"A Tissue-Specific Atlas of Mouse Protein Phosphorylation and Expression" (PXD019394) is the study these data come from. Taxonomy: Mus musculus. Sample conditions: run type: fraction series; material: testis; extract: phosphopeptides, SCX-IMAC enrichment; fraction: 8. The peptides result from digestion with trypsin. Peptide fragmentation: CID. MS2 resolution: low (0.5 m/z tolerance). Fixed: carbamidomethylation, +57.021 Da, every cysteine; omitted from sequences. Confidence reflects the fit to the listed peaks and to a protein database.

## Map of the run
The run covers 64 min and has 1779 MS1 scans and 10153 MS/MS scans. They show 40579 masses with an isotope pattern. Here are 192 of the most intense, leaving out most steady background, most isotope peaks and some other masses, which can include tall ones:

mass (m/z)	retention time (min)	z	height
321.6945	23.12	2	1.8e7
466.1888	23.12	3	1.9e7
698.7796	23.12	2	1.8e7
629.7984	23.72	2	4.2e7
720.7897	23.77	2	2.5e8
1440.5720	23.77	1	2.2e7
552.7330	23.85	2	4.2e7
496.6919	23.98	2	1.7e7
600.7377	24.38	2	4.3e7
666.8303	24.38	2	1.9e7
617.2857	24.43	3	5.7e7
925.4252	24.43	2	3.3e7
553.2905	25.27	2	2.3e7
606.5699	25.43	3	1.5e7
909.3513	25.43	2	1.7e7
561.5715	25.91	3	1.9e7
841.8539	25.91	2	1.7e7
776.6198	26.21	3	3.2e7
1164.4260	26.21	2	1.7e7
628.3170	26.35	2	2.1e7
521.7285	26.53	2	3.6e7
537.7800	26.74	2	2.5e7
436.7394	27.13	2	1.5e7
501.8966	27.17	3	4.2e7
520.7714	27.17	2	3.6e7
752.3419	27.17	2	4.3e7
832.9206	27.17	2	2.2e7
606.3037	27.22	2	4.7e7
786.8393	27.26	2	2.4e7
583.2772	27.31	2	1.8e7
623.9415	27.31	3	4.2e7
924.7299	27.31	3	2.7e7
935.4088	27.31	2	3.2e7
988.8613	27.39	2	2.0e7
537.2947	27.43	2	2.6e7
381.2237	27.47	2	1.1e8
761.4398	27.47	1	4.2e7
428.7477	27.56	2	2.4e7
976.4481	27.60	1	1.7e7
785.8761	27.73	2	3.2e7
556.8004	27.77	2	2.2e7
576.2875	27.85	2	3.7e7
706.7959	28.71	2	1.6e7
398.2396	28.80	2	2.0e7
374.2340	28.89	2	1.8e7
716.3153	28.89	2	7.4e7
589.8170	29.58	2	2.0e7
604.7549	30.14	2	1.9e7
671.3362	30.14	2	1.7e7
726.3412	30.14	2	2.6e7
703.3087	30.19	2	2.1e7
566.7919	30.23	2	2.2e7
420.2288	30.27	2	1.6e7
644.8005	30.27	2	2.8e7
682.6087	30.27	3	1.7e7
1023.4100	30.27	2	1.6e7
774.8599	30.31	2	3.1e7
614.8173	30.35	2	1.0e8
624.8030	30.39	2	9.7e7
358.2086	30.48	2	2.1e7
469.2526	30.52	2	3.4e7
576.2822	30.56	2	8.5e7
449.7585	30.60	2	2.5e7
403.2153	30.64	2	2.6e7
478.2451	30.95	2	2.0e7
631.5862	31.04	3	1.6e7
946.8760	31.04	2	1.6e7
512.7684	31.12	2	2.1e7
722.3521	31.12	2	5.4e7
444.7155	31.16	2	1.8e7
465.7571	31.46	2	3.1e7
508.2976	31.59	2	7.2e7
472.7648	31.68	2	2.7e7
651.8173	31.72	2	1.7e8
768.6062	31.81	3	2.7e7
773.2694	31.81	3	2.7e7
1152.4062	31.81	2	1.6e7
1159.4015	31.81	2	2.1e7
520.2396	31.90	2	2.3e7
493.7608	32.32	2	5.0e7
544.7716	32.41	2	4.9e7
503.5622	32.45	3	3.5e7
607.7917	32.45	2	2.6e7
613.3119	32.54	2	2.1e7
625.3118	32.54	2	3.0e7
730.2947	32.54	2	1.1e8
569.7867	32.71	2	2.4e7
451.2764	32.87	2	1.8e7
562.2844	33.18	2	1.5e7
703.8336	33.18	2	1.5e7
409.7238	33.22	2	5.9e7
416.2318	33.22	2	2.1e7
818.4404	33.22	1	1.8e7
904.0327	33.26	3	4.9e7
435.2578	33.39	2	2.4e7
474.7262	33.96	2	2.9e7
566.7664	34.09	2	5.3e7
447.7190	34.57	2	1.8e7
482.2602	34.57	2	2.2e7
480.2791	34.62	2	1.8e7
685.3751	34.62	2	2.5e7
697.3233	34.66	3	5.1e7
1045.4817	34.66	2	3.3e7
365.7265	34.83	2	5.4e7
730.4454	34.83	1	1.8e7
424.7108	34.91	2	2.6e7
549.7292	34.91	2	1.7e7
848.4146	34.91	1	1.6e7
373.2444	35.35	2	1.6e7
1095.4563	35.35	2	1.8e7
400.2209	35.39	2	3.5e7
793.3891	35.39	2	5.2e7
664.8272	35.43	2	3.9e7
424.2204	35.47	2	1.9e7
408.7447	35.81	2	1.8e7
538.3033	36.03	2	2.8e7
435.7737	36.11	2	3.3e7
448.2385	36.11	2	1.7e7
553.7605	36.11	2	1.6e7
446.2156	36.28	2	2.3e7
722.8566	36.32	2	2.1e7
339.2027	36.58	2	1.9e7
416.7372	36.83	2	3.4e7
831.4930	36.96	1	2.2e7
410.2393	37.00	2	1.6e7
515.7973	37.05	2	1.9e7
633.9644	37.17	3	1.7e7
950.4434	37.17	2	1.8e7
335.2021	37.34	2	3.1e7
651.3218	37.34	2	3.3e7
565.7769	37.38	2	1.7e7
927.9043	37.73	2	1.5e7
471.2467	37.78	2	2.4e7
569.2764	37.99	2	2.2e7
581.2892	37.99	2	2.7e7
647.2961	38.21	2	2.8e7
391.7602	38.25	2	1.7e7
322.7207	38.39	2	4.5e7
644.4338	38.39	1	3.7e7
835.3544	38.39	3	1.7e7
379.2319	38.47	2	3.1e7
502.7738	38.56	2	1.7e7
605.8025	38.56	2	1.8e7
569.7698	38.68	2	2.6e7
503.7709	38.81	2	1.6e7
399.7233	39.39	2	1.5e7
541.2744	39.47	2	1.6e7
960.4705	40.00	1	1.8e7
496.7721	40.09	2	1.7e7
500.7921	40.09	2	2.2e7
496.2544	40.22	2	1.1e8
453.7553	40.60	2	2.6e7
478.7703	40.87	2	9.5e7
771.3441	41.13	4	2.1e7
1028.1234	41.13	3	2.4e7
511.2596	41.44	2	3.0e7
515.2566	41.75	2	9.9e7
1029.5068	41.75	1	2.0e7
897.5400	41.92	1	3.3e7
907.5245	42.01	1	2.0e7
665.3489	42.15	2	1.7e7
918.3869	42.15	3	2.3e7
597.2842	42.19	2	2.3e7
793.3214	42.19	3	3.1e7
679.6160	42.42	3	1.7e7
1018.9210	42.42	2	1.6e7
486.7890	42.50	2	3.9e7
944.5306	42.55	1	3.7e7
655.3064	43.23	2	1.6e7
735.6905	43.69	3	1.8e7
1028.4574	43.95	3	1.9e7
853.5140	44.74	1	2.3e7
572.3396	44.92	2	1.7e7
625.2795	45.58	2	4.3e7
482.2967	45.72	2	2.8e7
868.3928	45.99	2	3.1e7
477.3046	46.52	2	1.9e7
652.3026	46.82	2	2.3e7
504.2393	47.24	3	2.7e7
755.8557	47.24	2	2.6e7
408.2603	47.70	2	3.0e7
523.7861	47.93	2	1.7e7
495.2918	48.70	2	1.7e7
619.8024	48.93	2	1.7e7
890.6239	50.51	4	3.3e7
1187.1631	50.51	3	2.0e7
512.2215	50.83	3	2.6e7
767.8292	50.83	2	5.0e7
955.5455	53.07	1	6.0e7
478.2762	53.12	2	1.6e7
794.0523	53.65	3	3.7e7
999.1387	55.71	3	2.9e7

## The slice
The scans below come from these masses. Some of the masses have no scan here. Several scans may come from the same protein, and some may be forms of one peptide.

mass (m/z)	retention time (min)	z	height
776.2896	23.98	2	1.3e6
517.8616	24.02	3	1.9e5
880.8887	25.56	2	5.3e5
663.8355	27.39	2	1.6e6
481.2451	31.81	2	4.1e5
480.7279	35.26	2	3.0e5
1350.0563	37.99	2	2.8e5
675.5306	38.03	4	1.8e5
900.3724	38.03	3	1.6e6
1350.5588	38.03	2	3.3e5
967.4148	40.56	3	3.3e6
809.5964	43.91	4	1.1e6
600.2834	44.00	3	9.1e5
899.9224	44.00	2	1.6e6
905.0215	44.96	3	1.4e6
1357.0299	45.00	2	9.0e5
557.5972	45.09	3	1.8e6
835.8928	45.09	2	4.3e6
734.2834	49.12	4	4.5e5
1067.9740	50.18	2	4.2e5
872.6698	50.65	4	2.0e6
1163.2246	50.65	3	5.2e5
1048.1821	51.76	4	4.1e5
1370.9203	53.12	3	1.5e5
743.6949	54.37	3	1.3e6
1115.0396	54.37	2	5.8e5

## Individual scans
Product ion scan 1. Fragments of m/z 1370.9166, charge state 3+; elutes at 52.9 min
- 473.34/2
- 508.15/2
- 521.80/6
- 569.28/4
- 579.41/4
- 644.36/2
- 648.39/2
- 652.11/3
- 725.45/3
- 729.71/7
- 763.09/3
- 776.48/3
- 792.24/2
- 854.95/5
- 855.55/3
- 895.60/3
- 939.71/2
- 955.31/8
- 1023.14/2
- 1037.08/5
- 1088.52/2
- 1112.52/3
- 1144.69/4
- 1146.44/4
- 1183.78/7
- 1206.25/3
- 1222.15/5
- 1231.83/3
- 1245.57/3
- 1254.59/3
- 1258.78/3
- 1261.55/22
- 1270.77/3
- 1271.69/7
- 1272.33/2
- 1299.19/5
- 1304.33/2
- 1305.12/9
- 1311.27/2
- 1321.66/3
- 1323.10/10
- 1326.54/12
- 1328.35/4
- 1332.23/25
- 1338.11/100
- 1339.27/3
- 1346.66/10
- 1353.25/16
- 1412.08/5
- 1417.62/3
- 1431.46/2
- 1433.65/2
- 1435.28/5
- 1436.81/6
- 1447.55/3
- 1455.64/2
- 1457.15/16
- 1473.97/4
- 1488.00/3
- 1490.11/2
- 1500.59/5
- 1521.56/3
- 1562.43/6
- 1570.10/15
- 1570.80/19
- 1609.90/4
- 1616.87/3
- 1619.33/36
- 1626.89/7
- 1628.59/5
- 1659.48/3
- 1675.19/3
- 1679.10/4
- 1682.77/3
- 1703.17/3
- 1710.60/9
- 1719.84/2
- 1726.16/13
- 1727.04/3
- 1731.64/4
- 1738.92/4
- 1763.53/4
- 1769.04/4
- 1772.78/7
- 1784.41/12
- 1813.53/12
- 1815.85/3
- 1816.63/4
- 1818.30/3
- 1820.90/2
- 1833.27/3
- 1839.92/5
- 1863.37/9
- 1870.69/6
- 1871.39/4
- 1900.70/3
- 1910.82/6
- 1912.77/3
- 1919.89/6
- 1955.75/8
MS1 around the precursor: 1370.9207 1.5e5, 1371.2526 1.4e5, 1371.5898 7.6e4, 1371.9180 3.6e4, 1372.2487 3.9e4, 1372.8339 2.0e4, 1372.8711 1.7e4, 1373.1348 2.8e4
Possible peptides:
1. AQSASVESIPEVLEECTSPADHS[Phospho]DSASVHDMDYVNPR at M+1 (prob. 45%)
2. AQSASVESIPEVLEECTSPADHSDS[Phospho]ASVHDMDYVNPR at M+1 (prob. 25%)
3. AQSASVESIPEVLEECTSPADHSDSAS[Phospho]VHDMDYVNPR at M+1 (prob. 20%)
4. AQSASVESIPEVLEECTS[Phospho]PADHSDSASVHDMDYVNPR at M+1 (prob. 5%)
The doubt is over which residue is modified.
From: Golgi-specific brefeldin A-resistance guanine nucleotide exchange factor 1 (Gbf1, Q6DFZ1)
Peak labels (first sequence): 648.39 (y5), 855.55 (b9-H2O), 1146.44 (y9), 1222.15 (y22-H3PO4^2+), 1245.57 (y10), 1261.55 (b24-H3PO4^2+), 1305.12 (b25-H3PO4^2+), 1326.54 (y23-H2O^2+), 1338.11 (prec-H3PO4^3+), 1570.80 (y27^2+), 1619.33 (y28^2+), 1626.89 (y29-H3PO4^2+), 1682.77 (b32-H3PO4^2+), 1710.60 (y30-H2O^2+ or y30-NH3^2+), 1772.78 (y15), 1813.53 (b33^2+), 1955.75 (y35^2+)

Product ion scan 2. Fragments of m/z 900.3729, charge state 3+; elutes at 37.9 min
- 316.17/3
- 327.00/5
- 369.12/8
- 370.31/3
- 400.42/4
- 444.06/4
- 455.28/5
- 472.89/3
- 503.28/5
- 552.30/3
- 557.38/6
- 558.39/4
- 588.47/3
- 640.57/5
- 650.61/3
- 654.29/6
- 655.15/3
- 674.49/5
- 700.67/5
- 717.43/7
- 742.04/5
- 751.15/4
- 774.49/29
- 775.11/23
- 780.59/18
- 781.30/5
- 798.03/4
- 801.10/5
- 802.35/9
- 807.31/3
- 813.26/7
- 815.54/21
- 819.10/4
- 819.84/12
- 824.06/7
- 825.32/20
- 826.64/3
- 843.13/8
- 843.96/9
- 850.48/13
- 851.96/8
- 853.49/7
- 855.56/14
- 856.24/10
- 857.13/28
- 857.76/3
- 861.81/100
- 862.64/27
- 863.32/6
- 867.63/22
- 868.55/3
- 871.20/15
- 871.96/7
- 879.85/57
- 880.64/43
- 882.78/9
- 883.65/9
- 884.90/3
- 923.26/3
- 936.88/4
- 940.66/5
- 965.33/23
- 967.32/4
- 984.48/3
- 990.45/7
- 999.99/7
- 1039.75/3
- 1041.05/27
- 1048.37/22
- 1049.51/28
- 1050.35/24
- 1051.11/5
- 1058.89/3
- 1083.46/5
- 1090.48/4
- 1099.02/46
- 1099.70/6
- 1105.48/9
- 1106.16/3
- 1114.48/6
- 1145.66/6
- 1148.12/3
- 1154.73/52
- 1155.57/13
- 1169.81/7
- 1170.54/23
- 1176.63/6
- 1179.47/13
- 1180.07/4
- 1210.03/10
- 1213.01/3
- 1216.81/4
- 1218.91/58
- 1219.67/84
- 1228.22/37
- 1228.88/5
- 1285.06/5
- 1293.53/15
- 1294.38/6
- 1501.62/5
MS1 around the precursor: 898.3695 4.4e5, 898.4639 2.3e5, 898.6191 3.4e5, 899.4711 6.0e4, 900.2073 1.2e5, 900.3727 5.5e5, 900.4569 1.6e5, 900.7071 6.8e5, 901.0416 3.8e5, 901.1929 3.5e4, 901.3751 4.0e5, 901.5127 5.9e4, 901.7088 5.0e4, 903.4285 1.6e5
Possible peptides:
1. IMEETS[Phospho]GIEEEEEEENTTAVHGR (prob. 90%)
2. IMEET[Phospho]SGIEEEEEEENTTAVHGR (prob. 10%)
The doubt is over which residue is modified.
From: Bromodomain adjacent to zinc finger domain protein 2A (Baz2a, Q91YE5)
Peak labels (first sequence): 369.12 (y3), 370.31 (y3 isotope), 503.28 (b4), 815.54 (y14^2+), 855.56 (y8), 879.85 (y15^2+), 965.33 (y17^2+), 984.48 (y9), 1048.37 (y18^2+), 1099.02 (y19^2+), 1114.48 (y20-H3PO4^2+), 1154.73 (y20-H2O^2+), 1218.91 (y21-H2O^2+), 1228.22 (y21^2+), 1293.53 (y22^2+)

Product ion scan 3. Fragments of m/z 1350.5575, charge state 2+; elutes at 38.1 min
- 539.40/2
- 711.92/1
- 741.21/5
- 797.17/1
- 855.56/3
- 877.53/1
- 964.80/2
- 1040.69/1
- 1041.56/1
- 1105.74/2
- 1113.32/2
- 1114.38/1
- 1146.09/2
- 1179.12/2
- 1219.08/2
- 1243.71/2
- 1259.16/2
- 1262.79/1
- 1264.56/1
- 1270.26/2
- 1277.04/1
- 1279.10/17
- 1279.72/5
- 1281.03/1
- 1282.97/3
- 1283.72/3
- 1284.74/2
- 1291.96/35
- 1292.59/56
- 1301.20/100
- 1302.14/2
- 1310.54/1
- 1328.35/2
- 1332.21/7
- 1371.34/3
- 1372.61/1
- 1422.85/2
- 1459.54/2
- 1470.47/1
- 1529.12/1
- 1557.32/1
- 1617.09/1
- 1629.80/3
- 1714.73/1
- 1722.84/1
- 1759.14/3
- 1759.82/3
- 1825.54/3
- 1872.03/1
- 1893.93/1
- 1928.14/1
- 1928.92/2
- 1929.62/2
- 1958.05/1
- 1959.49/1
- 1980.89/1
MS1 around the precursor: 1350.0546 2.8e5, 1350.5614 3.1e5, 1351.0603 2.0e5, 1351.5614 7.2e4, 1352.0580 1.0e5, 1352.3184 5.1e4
Possible peptides:
1. IMEETS[Phospho]GIEEEEEEENTTAVHGR at M+1 (prob. 70%)
2. IMEET[Phospho]SGIEEEEEEENTTAVHGR at M+1 (prob. 30%)
The doubt is over which residue is modified.
From: Bromodomain adjacent to zinc finger domain protein 2A (Baz2a, Q91YE5)
Peak labels (first sequence): 741.21 (y7), 855.56 (y8), 964.80 (y17^2+), 1179.12 (y21-H3PO4^2+), 1301.20 (prec-H3PO4^2+), 1328.35 (b11), 1371.34 (y12), 1629.80 (y14), 1928.92 (y17)

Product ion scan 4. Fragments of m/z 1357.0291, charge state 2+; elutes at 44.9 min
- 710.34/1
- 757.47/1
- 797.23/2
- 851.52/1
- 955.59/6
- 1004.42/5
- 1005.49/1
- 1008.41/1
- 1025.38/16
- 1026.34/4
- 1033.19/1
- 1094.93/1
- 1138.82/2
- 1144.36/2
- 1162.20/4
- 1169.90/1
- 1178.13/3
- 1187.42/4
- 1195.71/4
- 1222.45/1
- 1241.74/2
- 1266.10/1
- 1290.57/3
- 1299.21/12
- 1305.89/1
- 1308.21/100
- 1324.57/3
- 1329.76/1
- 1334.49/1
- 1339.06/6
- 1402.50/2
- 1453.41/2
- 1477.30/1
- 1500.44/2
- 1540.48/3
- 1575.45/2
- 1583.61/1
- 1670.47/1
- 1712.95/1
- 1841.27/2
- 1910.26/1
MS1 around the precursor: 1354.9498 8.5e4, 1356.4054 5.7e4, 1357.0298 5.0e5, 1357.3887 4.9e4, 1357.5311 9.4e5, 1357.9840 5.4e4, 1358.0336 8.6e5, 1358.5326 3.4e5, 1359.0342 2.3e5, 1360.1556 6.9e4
Possible peptides:
1. [Gln->pyro-Glu]-QASASYDS[Phospho]EEEEEGLPMSYDEKR (prob. 98%)
From: Bromodomain-containing protein 3 (Brd3, Q8K2F0)
Peak labels: 710.34 (y5), 797.23 (y6), 955.59 (y16-H3PO4^2+), 1004.42 (y16^2+), 1025.38 (y8), 1026.34 (y8 isotope), 1033.19 (b10-H3PO4), 1162.20 (b11-H3PO4), 1178.13 (y19-H2O^2+), 1187.42 (y19^2+), 1195.71 (y10), 1308.21 (prec-H3PO4^2+), 1324.57 (y11), 1453.41 (y12)

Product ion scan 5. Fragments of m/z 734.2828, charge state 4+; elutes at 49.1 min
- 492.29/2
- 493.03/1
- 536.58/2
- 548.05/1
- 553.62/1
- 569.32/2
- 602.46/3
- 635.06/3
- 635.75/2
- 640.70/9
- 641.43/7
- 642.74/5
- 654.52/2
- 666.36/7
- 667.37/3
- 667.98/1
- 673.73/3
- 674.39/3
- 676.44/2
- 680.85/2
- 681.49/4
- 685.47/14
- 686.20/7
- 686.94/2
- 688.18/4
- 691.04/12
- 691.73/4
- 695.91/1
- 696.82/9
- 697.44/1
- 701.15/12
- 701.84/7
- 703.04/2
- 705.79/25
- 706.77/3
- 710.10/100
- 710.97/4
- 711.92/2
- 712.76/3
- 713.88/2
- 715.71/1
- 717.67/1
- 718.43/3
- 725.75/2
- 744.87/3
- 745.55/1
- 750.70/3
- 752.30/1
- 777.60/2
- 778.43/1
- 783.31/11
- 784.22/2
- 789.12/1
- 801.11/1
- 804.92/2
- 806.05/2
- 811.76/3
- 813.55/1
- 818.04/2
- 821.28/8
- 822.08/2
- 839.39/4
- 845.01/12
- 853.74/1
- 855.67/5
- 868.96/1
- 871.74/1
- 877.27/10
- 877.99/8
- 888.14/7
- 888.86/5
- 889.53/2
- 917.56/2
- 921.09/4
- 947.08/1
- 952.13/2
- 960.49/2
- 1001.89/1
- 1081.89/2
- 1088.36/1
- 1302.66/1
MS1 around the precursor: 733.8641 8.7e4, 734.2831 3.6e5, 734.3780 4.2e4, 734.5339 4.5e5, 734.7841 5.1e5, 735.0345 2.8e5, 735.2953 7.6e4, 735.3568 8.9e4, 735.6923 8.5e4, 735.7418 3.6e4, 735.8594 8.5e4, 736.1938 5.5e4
Possible peptides: unidentified

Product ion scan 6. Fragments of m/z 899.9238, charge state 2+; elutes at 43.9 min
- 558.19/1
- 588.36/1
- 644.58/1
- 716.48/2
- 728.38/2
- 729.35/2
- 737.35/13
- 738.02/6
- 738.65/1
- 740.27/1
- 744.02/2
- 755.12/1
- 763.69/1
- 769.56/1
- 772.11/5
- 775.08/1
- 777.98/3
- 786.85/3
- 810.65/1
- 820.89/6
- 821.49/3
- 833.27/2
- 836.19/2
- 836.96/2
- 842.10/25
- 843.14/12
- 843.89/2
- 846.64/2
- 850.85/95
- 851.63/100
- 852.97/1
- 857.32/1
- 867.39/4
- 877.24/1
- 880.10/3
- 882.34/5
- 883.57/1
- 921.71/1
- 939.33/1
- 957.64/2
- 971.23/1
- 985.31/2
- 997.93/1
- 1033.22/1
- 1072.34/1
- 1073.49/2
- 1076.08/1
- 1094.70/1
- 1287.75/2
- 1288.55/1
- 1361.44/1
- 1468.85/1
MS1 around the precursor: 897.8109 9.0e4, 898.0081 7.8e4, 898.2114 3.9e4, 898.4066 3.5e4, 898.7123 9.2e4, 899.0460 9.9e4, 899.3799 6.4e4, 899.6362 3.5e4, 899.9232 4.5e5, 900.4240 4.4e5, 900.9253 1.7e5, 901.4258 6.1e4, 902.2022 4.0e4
Possible peptides:
1. SAS[Phospho]WGSADQLKEQIAK (prob. 90%)
From: a variant or close relative of Glucocorticoid-induced transcript 1 protein (Glcci1, Q8K3I9)
Peak labels: 558.19 (b6-H3PO4), 737.35 (y13^2+), 772.11 (y14-H3PO4^2+), 777.98 (b15-H3PO4^2+), 820.89 (y14^2+), 842.10 (b8), 843.14 (b8 isotope), 850.85 (prec-H3PO4^2+), 957.64 (y8), 1287.75 (y12), 1288.55 (y12 isotope)

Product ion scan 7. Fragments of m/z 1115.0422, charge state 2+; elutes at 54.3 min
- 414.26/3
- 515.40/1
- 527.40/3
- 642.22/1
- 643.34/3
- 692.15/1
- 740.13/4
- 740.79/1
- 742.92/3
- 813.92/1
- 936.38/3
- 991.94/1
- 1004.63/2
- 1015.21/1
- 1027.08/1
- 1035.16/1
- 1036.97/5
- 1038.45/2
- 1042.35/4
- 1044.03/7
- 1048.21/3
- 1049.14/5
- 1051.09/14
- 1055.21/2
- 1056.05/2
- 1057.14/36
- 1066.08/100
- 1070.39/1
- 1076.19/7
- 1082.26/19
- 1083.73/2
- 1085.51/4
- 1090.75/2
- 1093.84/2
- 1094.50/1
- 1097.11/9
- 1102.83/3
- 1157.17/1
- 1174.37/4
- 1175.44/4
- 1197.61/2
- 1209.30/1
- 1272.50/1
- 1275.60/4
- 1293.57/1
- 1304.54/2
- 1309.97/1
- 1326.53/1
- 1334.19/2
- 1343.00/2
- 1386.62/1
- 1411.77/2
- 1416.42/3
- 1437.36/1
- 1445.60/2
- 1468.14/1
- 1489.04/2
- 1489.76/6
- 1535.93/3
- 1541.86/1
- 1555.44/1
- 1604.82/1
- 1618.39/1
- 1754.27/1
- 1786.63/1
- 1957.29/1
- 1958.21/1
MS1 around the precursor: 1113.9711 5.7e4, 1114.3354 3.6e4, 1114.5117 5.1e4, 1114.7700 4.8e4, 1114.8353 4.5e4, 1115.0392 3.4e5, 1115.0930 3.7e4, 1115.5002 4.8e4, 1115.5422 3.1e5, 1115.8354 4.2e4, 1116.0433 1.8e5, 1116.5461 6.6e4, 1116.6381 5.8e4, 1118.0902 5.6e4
Possible peptides:
1. RTSS[Phospho]LDTITGPYLTGQWPR (prob. 50%)
2. RTS[Phospho]SLDTITGPYLTGQWPR (prob. 35%)
3. RT[Phospho]SSLDTITGPYLTGQWPR (prob. 15%)
The doubt is over which residue is modified.
From: Glucocorticoid-induced transcript 1 protein (Glcci1, Q8K3I9)
Peak labels (first sequence): 414.26 (b4-H3PO4), 527.40 (b5-H3PO4), 642.22 (b6-H3PO4), 643.34 (y5), 740.13 (b6), 936.38 (b8-H2O), 1036.97 (y18^2+), 1038.45 (b9-NH3), 1066.08 (prec-H3PO4^2+), 1275.60 (y11), 1489.76 (y13)

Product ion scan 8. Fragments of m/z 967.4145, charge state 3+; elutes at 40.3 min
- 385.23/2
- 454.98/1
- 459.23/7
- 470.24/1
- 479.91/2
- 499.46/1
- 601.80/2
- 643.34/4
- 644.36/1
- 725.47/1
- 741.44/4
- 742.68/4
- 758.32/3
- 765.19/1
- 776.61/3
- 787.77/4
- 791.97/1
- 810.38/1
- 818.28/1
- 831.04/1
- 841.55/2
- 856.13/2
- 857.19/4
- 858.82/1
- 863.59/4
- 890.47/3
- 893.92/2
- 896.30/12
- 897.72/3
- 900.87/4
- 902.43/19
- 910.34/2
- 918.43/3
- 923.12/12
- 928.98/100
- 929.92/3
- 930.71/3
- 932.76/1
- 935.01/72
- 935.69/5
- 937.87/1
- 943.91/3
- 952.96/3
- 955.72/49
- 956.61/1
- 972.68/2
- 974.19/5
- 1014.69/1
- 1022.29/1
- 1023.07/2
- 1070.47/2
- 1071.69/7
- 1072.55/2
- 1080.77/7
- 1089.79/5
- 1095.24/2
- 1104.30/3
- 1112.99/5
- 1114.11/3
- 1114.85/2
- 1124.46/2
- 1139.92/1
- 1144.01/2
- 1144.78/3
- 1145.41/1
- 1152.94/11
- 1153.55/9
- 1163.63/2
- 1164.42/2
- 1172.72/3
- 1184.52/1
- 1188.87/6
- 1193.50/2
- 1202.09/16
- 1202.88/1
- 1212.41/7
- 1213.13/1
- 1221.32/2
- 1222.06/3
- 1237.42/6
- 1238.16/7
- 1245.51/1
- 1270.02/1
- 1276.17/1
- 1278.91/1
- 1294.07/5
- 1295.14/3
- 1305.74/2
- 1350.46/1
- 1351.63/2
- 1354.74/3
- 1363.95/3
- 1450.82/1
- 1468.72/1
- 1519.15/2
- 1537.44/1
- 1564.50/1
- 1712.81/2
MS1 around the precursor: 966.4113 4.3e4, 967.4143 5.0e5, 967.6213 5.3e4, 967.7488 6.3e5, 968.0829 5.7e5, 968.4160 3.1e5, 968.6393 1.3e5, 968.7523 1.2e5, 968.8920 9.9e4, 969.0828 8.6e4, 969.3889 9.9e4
Possible peptides:
1. EAILAPQCLSHRGS[Phospho]ETDVDS[Phospho]DGGAVR (prob. 60%)
2. EAILAPQCLSHRGSET[Phospho]DVDS[Phospho]DGGAVR (prob. 20%)
3. EAILAPQCLS[Phospho]HRGSETDVDS[Phospho]DGGAVR (prob. 20%)
The doubt is over which residue is modified.
From: Bromodomain and WD repeat-containing protein 1 (Brwd1, Q921C3)
Peak labels (first sequence): 459.23 (y5), 643.34 (y7-H3PO4), 644.36 (y7-H3PO4 isotope), 741.44 (y7), 758.32 (y8-H3PO4), 935.01 (prec-H3PO4^3+), 952.96 (y17^2+), 955.72 (y9), 956.61 (y9 isotope), 972.68 (y10-H3PO4), 974.19 (b18-H3PO4^2+), 1070.47 (y10), 1071.69 (b19-H2O^2+), 1089.79 (y19^2+), 1153.55 (y20^2+ or y11-H2O), 1172.72 (b21-H3PO4^2+), 1188.87 (y22-H3PO4^2+), 1202.09 (y21^2+), 1294.07 (y23^2+), 1354.74 (b25-H2O^2+), 1363.95 (b25^2+)

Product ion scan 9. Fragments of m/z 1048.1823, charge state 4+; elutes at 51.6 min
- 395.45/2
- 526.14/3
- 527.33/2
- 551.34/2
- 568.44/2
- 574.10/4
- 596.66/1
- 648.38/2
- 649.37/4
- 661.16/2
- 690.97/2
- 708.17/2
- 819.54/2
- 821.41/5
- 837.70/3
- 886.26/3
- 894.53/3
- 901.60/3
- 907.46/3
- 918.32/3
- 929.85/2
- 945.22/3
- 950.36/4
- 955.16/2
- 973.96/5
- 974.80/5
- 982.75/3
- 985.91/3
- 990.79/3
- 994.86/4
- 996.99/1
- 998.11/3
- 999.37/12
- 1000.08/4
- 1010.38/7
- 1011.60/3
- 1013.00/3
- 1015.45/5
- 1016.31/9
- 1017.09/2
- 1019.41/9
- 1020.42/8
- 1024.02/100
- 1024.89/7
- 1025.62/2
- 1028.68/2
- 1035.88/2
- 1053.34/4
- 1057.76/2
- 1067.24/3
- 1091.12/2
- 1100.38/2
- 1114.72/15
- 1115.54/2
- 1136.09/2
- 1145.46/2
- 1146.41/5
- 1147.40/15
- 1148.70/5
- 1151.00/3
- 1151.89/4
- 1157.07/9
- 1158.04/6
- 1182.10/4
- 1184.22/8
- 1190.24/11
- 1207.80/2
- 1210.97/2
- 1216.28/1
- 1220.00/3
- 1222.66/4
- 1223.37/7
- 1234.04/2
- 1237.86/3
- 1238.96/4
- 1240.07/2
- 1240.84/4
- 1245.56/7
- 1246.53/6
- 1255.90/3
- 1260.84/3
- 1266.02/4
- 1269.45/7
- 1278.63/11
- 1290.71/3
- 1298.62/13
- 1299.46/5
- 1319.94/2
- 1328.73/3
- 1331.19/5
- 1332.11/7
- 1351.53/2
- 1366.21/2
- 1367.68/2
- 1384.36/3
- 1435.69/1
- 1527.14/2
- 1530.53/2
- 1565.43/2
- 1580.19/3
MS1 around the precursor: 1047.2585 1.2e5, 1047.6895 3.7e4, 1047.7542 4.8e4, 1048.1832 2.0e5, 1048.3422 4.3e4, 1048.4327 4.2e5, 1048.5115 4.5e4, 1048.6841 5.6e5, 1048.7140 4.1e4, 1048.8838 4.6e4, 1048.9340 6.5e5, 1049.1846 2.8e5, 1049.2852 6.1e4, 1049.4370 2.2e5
Possible peptides:
1. AQSASVES[Phospho]IPEVLEECTSPADHS[Phospho]DSASVHDMDYVNPR (prob. 5%)
2. AQSAS[Phospho]VES[Phospho]IPEVLEECTSPADHSDSASVHDMDYVNPR (prob. 5%)
3. AQSASVES[Phospho]IPEVLEECTSPADHSDS[Phospho]ASVHDMDYVNPR (prob. 5%)
4. AQSAS[Phospho]VESIPEVLEECTSPADHS[Phospho]DSASVHDMDYVNPR (prob. 5%)
The doubt is over which residue is modified.
From: Golgi-specific brefeldin A-resistance guanine nucleotide exchange factor 1 (Gbf1, Q6DFZ1), if the peptide is right
Peak labels (first sequence): 648.38 (y5), 950.36 (b18-H3PO4^2+), 1024.02 (prec-H3PO4^4+), 1146.41 (y9), 1245.56 (y10), 1246.53 (y10 isotope), 1278.63 (b12), 1298.62 (y35-H3PO4^3+)

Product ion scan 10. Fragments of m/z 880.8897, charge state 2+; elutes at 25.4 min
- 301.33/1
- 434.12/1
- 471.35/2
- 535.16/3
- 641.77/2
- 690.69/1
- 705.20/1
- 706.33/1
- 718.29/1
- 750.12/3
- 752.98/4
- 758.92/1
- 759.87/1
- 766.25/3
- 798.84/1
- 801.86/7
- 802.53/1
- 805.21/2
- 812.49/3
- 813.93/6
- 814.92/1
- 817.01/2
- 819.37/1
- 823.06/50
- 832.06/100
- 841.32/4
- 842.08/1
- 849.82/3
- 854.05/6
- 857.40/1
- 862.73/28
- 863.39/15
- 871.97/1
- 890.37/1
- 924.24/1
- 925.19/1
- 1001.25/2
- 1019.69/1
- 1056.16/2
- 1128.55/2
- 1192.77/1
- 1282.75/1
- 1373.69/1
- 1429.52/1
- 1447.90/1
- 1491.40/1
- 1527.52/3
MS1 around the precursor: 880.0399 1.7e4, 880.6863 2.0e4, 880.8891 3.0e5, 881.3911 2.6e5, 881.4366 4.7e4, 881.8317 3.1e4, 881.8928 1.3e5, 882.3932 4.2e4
Possible peptides:
1. GTGGS[Phospho]ESSKANGLTAESK (prob. 65%)
2. GTGGSESS[Phospho]KANGLTAESK (prob. 20%)
3. GTGGSES[Phospho]SKANGLTAESK (prob. 15%)
The doubt is over which residue is modified.
From: SUN domain-containing protein 2 (Sun2, Q8BJS4)
Peak labels (first sequence): 535.16 (y5), 752.98 (y16-H3PO4^2+), 801.86 (y16^2+), 832.06 (prec-H3PO4^2+), 854.05 (b9-NH3), 1001.25 (y10-NH3), 1056.16 (b11), 1128.55 (b13-H3PO4), 1429.52 (b16-H3PO4)

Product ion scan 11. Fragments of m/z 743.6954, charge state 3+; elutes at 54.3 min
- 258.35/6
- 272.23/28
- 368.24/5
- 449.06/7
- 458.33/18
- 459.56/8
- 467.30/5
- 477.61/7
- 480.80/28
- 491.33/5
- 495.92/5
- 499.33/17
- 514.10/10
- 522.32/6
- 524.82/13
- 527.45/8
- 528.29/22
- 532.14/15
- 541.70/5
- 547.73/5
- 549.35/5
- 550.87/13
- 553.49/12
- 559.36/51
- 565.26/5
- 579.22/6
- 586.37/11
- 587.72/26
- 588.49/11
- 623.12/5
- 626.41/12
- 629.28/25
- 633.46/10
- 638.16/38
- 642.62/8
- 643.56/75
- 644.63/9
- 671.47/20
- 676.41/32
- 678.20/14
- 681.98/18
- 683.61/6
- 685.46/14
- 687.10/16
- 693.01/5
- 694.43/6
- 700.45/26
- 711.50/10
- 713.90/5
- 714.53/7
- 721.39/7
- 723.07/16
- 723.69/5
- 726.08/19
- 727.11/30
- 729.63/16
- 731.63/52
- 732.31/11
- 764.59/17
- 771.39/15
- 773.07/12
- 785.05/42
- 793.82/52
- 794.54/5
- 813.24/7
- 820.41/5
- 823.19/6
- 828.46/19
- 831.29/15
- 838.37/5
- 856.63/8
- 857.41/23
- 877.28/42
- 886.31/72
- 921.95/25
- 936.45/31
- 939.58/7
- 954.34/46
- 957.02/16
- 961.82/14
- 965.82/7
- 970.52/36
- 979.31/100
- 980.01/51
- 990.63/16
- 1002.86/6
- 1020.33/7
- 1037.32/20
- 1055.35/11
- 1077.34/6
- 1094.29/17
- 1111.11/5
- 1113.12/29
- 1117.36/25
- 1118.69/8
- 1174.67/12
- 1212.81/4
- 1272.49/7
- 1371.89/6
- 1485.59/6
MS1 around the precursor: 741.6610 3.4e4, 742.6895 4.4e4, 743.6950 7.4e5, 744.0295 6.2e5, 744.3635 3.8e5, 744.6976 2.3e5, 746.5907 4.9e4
Possible peptides:
1. RTSS[Phospho]LDTITGPYLTGQWPR (prob. 40%)
2. RTS[Phospho]SLDTITGPYLTGQWPR (prob. 40%)
3. RT[Phospho]SSLDTITGPYLTGQWPR (prob. 15%)
The doubt is over which residue is modified.
From: Glucocorticoid-induced transcript 1 protein (Glcci1, Q8K3I9)
Peak labels (first sequence): 272.23 (y2), 458.33 (y3), 528.29 (b9^2+), 547.73 (b10-H2O^2+), 559.36 (y9^2+), 586.37 (y4), 587.72 (y10^2+), 638.16 (y11^2+ or b12-H3PO4^2+), 643.56 (y5), 644.63 (y5 isotope), 687.10 (b12^2+), 694.43 (b13-H3PO4^2+), 785.05 (b14-H2O^2+), 793.82 (b14^2+), 857.41 (y7), 877.28 (b16-H2O^2+), 886.31 (b16^2+), 936.45 (b8-H2O), 954.34 (b8), 970.52 (b17-H2O^2+), 979.31 (b17^2+ or b18-H3PO4^2+), 1020.33 (y8), 1037.32 (y18^2+ or b9-H2O), 1055.35 (b9), 1117.36 (y9), 1174.67 (y10), 1485.59 (b13)

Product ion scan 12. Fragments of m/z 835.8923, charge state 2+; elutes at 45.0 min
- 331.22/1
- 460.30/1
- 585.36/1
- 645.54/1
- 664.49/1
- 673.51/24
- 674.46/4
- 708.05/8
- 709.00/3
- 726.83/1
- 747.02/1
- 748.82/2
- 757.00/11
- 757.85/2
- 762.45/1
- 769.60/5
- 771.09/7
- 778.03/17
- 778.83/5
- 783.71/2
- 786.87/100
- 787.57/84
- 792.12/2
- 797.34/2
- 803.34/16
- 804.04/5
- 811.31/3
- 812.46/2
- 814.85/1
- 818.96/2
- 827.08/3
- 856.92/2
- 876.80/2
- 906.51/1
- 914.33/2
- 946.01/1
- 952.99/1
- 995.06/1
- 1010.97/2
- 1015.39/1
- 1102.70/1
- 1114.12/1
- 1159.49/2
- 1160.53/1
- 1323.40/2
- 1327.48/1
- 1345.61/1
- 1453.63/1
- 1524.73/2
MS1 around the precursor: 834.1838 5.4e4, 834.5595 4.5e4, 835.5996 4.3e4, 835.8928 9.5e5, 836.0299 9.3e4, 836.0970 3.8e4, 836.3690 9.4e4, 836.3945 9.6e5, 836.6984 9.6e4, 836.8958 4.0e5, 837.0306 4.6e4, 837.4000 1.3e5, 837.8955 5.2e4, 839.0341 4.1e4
Possible peptides:
1. SAS[Phospho]WGSADQLKEIAK (prob. 95%)
From: Glucocorticoid-induced transcript 1 protein (Glcci1, Q8K3I9)
Peak labels: 673.51 (y12^2+), 708.05 (y13-H3PO4^2+), 757.00 (y13^2+), 786.87 (prec-H3PO4^2+), 811.31 (y7-H2O), 827.08 (prec-H2O^2+), 1159.49 (y11), 1160.53 (y11 isotope)

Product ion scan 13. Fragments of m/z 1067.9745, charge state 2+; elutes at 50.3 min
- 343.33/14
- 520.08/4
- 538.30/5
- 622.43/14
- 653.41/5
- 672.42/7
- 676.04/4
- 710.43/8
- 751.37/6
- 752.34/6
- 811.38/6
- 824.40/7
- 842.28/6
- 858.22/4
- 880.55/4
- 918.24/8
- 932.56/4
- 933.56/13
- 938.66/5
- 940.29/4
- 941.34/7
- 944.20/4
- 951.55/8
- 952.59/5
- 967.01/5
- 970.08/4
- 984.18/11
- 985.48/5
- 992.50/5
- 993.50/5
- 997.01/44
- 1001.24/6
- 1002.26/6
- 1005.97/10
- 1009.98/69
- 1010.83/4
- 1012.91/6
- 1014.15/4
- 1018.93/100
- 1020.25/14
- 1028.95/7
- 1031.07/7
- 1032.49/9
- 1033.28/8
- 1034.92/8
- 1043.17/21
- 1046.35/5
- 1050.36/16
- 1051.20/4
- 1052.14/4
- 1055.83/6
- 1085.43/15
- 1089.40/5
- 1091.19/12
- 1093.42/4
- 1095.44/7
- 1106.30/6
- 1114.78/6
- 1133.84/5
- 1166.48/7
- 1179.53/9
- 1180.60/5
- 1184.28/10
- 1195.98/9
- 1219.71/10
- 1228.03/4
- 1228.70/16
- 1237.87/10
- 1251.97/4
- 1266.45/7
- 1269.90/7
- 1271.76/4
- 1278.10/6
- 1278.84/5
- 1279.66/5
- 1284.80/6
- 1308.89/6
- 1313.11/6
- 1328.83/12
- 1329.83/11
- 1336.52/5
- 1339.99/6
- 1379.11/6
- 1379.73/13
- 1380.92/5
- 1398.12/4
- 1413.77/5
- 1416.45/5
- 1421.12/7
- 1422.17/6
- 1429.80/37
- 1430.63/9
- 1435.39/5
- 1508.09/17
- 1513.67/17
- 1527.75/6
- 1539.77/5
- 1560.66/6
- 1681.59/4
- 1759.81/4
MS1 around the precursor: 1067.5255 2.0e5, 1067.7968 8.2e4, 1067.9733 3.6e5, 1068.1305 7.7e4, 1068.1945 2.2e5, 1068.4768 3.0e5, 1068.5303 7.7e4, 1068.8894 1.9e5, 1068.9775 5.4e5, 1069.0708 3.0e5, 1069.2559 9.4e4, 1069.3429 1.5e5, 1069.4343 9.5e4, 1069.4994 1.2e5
Possible peptides:
1. MKLTS[Phospho]DAEDLSLESVCTR (prob. 50%)
2. MKLT[Phospho]SDAEDLSLESVCTR (prob. 45%)
The doubt is over which residue is modified.
From: Bromodomain and WD repeat-containing protein 1 (Brwd1, Q921C3)
Peak labels (first sequence): 622.43 (y5), 751.37 (y6), 933.56 (y8-H2O), 951.55 (y8), 952.59 (y8 isotope), 1018.93 (prec-H3PO4^2+), 1166.48 (b10-H2O), 1179.53 (y10), 1180.60 (y10 isotope), 1184.28 (b10), 1271.76 (b11), 1379.73 (y12), 1380.92 (y12 isotope), 1513.67 (b13)

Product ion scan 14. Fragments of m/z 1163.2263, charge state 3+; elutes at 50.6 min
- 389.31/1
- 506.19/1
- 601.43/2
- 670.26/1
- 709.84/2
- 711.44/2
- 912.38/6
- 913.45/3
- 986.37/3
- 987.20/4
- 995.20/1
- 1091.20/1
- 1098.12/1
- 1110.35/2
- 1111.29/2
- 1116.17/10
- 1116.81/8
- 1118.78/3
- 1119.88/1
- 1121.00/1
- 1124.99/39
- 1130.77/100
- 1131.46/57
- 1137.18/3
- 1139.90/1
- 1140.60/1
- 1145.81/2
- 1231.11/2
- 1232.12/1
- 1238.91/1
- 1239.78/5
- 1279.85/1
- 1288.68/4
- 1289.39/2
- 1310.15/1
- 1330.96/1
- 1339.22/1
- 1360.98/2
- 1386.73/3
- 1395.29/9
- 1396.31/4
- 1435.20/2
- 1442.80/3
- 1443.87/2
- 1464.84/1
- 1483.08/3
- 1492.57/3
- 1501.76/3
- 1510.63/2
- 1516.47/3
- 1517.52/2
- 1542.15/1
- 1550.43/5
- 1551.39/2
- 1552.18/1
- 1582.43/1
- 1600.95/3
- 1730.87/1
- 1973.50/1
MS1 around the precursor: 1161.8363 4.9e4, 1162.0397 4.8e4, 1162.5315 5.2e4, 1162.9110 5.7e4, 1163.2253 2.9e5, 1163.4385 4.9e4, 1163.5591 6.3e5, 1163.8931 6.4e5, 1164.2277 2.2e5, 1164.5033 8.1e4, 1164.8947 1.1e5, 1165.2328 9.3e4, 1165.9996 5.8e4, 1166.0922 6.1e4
Possible peptides:
1. [Acetyl]-SYGRPPPDVEGMTSLKVDNLTYRTS[Phospho]PDTLR (prob. 90%)
2. [Acetyl]-SYGRPPPDVEGMTSLKVDNLTYRT[Phospho]SPDTLR (prob. 5%)
The doubt is over which residue is modified.
From: Serine/arginine-rich splicing factor 2 (Srsf2, Q62093)
Peak labels (first sequence): 670.26 (y6-H3PO4), 709.84 (y12-H3PO4^2+), 912.38 (b8), 913.45 (b8 isotope), 1130.77 (prec-H3PO4^3+), 1145.81 (y19^2+), 1239.78 (y22-H3PO4^2+), 1288.68 (y22^2+), 1289.39 (y10), 1360.98 (b24^2+), 1395.29 (b25-H3PO4^2+), 1492.57 (b26^2+), 1550.43 (b27^2+), 1600.95 (b28^2+)

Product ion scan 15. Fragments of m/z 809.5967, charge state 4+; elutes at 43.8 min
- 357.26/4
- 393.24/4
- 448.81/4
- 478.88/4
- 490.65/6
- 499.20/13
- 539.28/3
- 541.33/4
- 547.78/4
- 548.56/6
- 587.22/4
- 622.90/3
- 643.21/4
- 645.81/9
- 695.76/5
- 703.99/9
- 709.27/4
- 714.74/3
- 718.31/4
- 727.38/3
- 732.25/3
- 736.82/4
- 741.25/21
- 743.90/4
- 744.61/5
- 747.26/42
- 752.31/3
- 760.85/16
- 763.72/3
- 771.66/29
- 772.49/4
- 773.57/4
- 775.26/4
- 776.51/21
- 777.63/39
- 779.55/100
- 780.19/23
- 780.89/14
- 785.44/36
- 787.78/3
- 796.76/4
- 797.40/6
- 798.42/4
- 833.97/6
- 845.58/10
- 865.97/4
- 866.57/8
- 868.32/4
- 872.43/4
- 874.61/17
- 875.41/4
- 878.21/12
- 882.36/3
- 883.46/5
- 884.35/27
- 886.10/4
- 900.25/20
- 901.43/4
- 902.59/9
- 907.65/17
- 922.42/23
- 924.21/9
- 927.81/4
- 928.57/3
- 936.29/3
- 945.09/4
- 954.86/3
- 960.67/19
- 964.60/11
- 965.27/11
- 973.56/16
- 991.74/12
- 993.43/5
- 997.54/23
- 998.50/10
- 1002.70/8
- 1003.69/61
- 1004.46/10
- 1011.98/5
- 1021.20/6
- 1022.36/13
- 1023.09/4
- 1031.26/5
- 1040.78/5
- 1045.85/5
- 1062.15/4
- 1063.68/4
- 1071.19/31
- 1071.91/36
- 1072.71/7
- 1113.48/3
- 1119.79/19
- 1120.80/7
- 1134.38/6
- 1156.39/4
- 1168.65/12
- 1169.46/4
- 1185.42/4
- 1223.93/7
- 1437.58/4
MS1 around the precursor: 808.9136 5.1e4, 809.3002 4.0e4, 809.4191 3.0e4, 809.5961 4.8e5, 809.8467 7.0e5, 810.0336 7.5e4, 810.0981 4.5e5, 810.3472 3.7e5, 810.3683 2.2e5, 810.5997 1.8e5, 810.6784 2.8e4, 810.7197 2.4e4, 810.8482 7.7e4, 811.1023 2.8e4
Possible peptides:
1. VQENDGKEPPPVVNYEEDARS[Phospho]VTS[Phospho]MER (prob. 60%)
2. VQENDGKEPPPVVNYEEDARS[Phospho]VT[Phospho]SMER (prob. 25%)
3. VQENDGKEPPPVVNYEEDARSVT[Phospho]S[Phospho]MER (prob. 10%)
The doubt is over which residue is modified.
From: Tyrosine-protein kinase Fer (Fer, P70451)
Peak labels (first sequence): 357.26 (b3), 499.20 (b9^2+), 643.21 (b6), 645.81 (b12^2+), 747.26 (y18^3+), 771.66 (b7), 772.49 (b7 isotope), 779.55 (y19^3+ or b21-H3PO4^3+), 785.44 (prec-H3PO4^4+), 833.97 (b15^2+), 883.46 (b8-NH3), 884.35 (y22^3+), 900.25 (b8), 901.43 (b8 isotope), 924.21 (y14^2+), 960.67 (y24^3+), 964.60 (y15-H2O^2+), 973.56 (y15^2+), 997.54 (b9), 998.50 (b9 isotope), 1003.69 (y25^3+), 1071.91 (y17^2+), 1119.79 (y19-H3PO4^2+ or y18^2+), 1168.65 (y19^2+ or b21-H3PO4^2+)

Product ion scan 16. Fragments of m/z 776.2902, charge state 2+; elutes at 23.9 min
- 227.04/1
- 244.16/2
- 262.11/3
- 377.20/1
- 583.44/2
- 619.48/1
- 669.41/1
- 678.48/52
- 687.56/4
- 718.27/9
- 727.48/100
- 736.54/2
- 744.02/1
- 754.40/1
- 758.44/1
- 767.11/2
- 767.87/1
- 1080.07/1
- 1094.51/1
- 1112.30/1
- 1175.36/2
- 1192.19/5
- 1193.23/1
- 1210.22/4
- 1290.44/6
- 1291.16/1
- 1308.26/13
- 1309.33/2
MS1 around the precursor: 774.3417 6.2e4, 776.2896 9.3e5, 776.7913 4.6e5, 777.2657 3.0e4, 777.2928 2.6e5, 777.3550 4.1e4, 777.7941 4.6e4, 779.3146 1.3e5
Possible peptides:
1. SRPIES[Phospho]S[Phospho]EEDSR (prob. 90%)
From: Bromodomain and WD repeat-containing protein 1 (Brwd1, Q921C3)
Peak labels: 262.11 (y2), 377.20 (y3), 583.44 (b5), 727.48 (prec-H3PO4^2+), 1175.36 (b9), 1308.26 (y10), 1309.33 (y10 isotope)

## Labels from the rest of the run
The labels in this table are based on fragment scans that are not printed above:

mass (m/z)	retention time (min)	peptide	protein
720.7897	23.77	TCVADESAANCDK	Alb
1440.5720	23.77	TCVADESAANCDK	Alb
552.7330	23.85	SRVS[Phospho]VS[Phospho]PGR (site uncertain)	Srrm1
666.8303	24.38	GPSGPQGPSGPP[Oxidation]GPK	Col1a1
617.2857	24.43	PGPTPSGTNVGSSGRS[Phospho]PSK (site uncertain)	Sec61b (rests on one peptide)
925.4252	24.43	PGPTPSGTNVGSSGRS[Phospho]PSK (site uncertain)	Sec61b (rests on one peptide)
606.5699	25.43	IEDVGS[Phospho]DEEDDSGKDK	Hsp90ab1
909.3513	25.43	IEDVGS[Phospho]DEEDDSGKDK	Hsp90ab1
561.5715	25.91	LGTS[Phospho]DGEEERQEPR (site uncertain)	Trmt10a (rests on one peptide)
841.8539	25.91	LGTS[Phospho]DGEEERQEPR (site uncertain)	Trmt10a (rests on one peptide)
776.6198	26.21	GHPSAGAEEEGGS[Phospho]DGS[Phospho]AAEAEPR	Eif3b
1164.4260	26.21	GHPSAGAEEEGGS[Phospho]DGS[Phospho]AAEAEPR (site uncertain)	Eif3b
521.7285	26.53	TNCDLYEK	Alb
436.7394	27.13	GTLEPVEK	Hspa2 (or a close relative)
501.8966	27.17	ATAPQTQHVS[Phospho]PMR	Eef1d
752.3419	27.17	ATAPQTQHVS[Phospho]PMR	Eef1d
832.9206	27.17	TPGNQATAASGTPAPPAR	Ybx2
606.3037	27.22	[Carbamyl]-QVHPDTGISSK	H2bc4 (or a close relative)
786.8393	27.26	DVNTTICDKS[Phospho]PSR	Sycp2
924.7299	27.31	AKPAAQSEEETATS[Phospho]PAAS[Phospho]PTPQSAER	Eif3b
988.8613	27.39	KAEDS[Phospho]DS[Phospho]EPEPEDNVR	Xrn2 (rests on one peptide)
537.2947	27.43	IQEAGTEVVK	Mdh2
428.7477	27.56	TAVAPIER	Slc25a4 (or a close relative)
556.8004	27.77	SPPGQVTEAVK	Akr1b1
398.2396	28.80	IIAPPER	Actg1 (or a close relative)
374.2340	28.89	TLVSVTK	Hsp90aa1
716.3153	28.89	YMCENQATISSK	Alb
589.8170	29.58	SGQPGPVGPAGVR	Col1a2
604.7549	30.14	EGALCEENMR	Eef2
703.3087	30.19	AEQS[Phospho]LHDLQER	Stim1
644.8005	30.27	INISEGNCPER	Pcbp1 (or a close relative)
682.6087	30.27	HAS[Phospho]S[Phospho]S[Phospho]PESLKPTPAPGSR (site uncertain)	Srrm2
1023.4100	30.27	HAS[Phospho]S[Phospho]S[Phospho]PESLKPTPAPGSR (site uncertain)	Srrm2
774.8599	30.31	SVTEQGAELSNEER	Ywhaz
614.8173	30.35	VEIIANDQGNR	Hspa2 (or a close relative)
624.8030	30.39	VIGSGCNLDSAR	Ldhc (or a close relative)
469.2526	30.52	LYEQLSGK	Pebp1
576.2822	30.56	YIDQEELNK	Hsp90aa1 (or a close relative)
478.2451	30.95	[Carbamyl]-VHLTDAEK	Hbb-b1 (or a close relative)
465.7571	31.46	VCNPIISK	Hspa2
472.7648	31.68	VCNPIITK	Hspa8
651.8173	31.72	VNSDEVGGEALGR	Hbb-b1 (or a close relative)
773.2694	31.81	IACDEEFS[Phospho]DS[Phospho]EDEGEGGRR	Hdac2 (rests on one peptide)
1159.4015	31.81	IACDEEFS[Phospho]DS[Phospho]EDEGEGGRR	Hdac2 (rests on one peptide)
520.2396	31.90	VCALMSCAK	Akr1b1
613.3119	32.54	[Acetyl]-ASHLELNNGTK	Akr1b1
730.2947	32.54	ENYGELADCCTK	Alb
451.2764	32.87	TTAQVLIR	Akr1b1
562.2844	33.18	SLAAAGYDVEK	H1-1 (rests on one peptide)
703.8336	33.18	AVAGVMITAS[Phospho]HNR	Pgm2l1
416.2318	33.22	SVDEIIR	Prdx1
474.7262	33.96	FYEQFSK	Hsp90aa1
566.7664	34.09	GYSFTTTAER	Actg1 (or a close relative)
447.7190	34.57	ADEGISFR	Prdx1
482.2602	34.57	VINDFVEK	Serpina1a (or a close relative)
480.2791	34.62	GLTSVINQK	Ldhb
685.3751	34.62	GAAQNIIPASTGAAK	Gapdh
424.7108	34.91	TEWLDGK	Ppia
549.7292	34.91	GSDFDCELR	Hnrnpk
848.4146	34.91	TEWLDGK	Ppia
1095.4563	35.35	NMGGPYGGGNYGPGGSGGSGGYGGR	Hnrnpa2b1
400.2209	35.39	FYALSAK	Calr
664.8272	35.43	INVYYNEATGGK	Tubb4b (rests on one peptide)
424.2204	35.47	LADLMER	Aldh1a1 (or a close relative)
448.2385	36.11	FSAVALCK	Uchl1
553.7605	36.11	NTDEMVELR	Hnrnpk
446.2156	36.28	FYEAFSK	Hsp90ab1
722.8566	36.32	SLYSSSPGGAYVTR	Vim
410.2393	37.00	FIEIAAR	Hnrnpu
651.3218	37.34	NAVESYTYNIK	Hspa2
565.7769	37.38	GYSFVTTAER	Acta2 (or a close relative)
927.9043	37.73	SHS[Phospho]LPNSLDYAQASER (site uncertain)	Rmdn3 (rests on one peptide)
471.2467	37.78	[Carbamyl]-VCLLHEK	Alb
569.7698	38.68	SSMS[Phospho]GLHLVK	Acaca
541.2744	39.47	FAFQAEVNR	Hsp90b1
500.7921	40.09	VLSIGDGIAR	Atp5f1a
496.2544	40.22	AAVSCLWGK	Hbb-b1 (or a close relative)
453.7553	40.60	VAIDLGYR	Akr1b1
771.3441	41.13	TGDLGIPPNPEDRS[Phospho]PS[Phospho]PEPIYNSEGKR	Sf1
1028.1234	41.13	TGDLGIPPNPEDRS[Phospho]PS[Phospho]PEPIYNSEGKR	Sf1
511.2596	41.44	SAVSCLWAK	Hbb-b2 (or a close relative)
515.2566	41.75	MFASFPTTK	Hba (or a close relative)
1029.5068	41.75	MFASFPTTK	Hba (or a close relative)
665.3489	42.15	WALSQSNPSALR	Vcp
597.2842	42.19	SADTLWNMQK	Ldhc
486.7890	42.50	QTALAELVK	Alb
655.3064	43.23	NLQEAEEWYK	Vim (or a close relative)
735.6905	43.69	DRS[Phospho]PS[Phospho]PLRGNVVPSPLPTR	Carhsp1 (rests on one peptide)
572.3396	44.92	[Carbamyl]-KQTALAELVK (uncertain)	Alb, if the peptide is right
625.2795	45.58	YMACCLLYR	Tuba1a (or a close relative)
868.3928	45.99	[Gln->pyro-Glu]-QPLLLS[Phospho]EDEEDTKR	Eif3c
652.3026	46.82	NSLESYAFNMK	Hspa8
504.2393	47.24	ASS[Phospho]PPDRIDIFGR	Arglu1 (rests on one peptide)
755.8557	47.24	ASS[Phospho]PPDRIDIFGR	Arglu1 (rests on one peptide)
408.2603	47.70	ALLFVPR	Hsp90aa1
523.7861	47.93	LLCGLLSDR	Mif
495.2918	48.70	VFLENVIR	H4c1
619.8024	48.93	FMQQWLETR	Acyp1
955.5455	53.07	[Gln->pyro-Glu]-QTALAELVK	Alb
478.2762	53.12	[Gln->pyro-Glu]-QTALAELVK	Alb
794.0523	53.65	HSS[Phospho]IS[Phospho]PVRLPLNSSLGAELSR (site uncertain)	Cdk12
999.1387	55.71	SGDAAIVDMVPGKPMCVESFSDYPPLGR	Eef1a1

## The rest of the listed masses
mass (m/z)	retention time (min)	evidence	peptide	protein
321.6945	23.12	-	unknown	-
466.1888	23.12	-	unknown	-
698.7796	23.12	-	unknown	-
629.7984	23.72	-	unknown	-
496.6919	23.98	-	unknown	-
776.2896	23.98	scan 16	SRPIES[Phospho]S[Phospho]EEDSR	Brwd1
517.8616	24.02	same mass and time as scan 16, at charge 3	SRPIES[Phospho]S[Phospho]EEDSR	Brwd1
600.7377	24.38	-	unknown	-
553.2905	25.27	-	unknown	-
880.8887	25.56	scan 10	GTGGS[Phospho]ESSKANGLTAESK (site uncertain)	Sun2
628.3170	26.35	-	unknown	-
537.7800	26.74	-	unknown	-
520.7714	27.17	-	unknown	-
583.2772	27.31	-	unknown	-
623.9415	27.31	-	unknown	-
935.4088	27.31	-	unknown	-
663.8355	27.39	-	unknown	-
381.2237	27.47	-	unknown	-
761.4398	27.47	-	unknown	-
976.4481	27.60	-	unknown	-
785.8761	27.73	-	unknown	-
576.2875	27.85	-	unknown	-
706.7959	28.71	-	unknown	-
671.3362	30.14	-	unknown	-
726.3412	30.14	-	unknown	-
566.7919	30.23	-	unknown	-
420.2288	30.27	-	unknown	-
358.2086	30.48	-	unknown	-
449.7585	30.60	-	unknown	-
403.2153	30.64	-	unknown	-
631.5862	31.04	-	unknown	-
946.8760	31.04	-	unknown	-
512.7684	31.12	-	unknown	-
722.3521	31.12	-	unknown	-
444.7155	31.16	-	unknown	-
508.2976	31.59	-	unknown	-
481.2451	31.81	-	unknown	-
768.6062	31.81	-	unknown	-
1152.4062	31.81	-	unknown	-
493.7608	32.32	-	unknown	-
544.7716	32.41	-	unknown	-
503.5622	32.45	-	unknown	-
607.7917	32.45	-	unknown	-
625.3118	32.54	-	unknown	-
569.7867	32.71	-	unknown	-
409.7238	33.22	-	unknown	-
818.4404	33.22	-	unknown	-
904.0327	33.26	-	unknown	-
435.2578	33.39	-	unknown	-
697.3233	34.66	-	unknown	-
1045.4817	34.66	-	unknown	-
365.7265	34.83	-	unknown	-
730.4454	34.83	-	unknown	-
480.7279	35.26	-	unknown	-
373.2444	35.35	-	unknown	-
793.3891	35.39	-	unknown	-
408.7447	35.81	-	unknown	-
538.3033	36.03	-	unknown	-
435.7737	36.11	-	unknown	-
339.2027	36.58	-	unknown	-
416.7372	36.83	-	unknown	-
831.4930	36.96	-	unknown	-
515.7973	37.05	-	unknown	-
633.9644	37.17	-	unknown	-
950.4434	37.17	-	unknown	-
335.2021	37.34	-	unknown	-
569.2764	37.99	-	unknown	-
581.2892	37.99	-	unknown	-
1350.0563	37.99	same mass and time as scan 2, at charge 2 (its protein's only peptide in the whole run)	IMEETS[Phospho]GIEEEEEEENTTAVHGR (site uncertain)	Baz2a (rests on one peptide)
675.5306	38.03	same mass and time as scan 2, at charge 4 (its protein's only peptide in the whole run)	IMEETS[Phospho]GIEEEEEEENTTAVHGR (site uncertain)	Baz2a (rests on one peptide)
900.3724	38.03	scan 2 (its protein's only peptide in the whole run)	IMEETS[Phospho]GIEEEEEEENTTAVHGR (site uncertain)	Baz2a (rests on one peptide)
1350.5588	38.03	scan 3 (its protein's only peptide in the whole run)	IMEETS[Phospho]GIEEEEEEENTTAVHGR at M+1 (site uncertain)	Baz2a (rests on one peptide)
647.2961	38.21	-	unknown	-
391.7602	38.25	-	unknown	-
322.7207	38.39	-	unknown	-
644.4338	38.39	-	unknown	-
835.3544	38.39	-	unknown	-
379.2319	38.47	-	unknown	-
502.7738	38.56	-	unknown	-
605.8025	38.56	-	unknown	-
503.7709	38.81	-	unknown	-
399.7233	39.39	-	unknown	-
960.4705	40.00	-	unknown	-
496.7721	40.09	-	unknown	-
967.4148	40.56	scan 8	EAILAPQCLSHRGS[Phospho]ETDVDS[Phospho]DGGAVR (site uncertain)	Brwd1
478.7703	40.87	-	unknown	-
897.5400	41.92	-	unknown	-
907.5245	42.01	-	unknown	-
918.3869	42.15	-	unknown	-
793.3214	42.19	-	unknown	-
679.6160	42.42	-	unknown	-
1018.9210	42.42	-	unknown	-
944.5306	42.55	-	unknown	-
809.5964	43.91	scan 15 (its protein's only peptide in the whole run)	VQENDGKEPPPVVNYEEDARS[Phospho]VTS[Phospho]MER (site uncertain)	Fer (rests on one peptide)
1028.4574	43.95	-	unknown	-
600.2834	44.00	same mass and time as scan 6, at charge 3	SAS[Phospho]WGSADQLKEQIAK	a variant or close relative of Glcci1
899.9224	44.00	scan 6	SAS[Phospho]WGSADQLKEQIAK	a variant or close relative of Glcci1
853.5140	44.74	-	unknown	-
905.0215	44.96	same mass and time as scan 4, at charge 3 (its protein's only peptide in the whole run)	[Gln->pyro-Glu]-QASASYDS[Phospho]EEEEEGLPMSYDEKR	Brd3 (rests on one peptide)
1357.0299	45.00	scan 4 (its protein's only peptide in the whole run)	[Gln->pyro-Glu]-QASASYDS[Phospho]EEEEEGLPMSYDEKR	Brd3 (rests on one peptide)
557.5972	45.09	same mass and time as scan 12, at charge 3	SAS[Phospho]WGSADQLKEIAK	Glcci1
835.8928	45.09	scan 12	SAS[Phospho]WGSADQLKEIAK	Glcci1
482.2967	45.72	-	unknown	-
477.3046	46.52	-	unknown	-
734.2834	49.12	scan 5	unknown	-
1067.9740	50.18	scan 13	MKLTS[Phospho]DAEDLSLESVCTR (site uncertain)	Brwd1
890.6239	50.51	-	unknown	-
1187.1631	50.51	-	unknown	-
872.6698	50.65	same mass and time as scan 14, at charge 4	[Acetyl]-SYGRPPPDVEGMTSLKVDNLTYRTS[Phospho]PDTLR (site uncertain)	Srsf2
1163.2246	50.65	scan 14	[Acetyl]-SYGRPPPDVEGMTSLKVDNLTYRTS[Phospho]PDTLR (site uncertain)	Srsf2
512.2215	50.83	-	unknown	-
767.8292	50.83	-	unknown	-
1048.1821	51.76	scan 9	AQSASVES[Phospho]IPEVLEECTSPADHS[Phospho]DSASVHDMDYVNPR (only a guess)	Gbf1, if the peptide is right
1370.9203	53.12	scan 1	AQSASVESIPEVLEECTSPADHS[Phospho]DSASVHDMDYVNPR at M+1 (site uncertain)	Gbf1
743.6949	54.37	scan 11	RTSS[Phospho]LDTITGPYLTGQWPR (site uncertain)	Glcci1
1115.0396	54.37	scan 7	RTSS[Phospho]LDTITGPYLTGQWPR (site uncertain)	Glcci1

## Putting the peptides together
- Scans 6, 7, 11 and 12: 3 peptides of Glucocorticoid-induced transcript 1 protein (Glcci1, Q8K3I9) or of its close relatives.
- Scans 8, 13 and 16: 3 peptides of Bromodomain and WD repeat-containing protein 1 (Brwd1, Q921C3). These scans cover residues 1746-1757, 1838-1863 and 1923-1940 of its 2304 residues.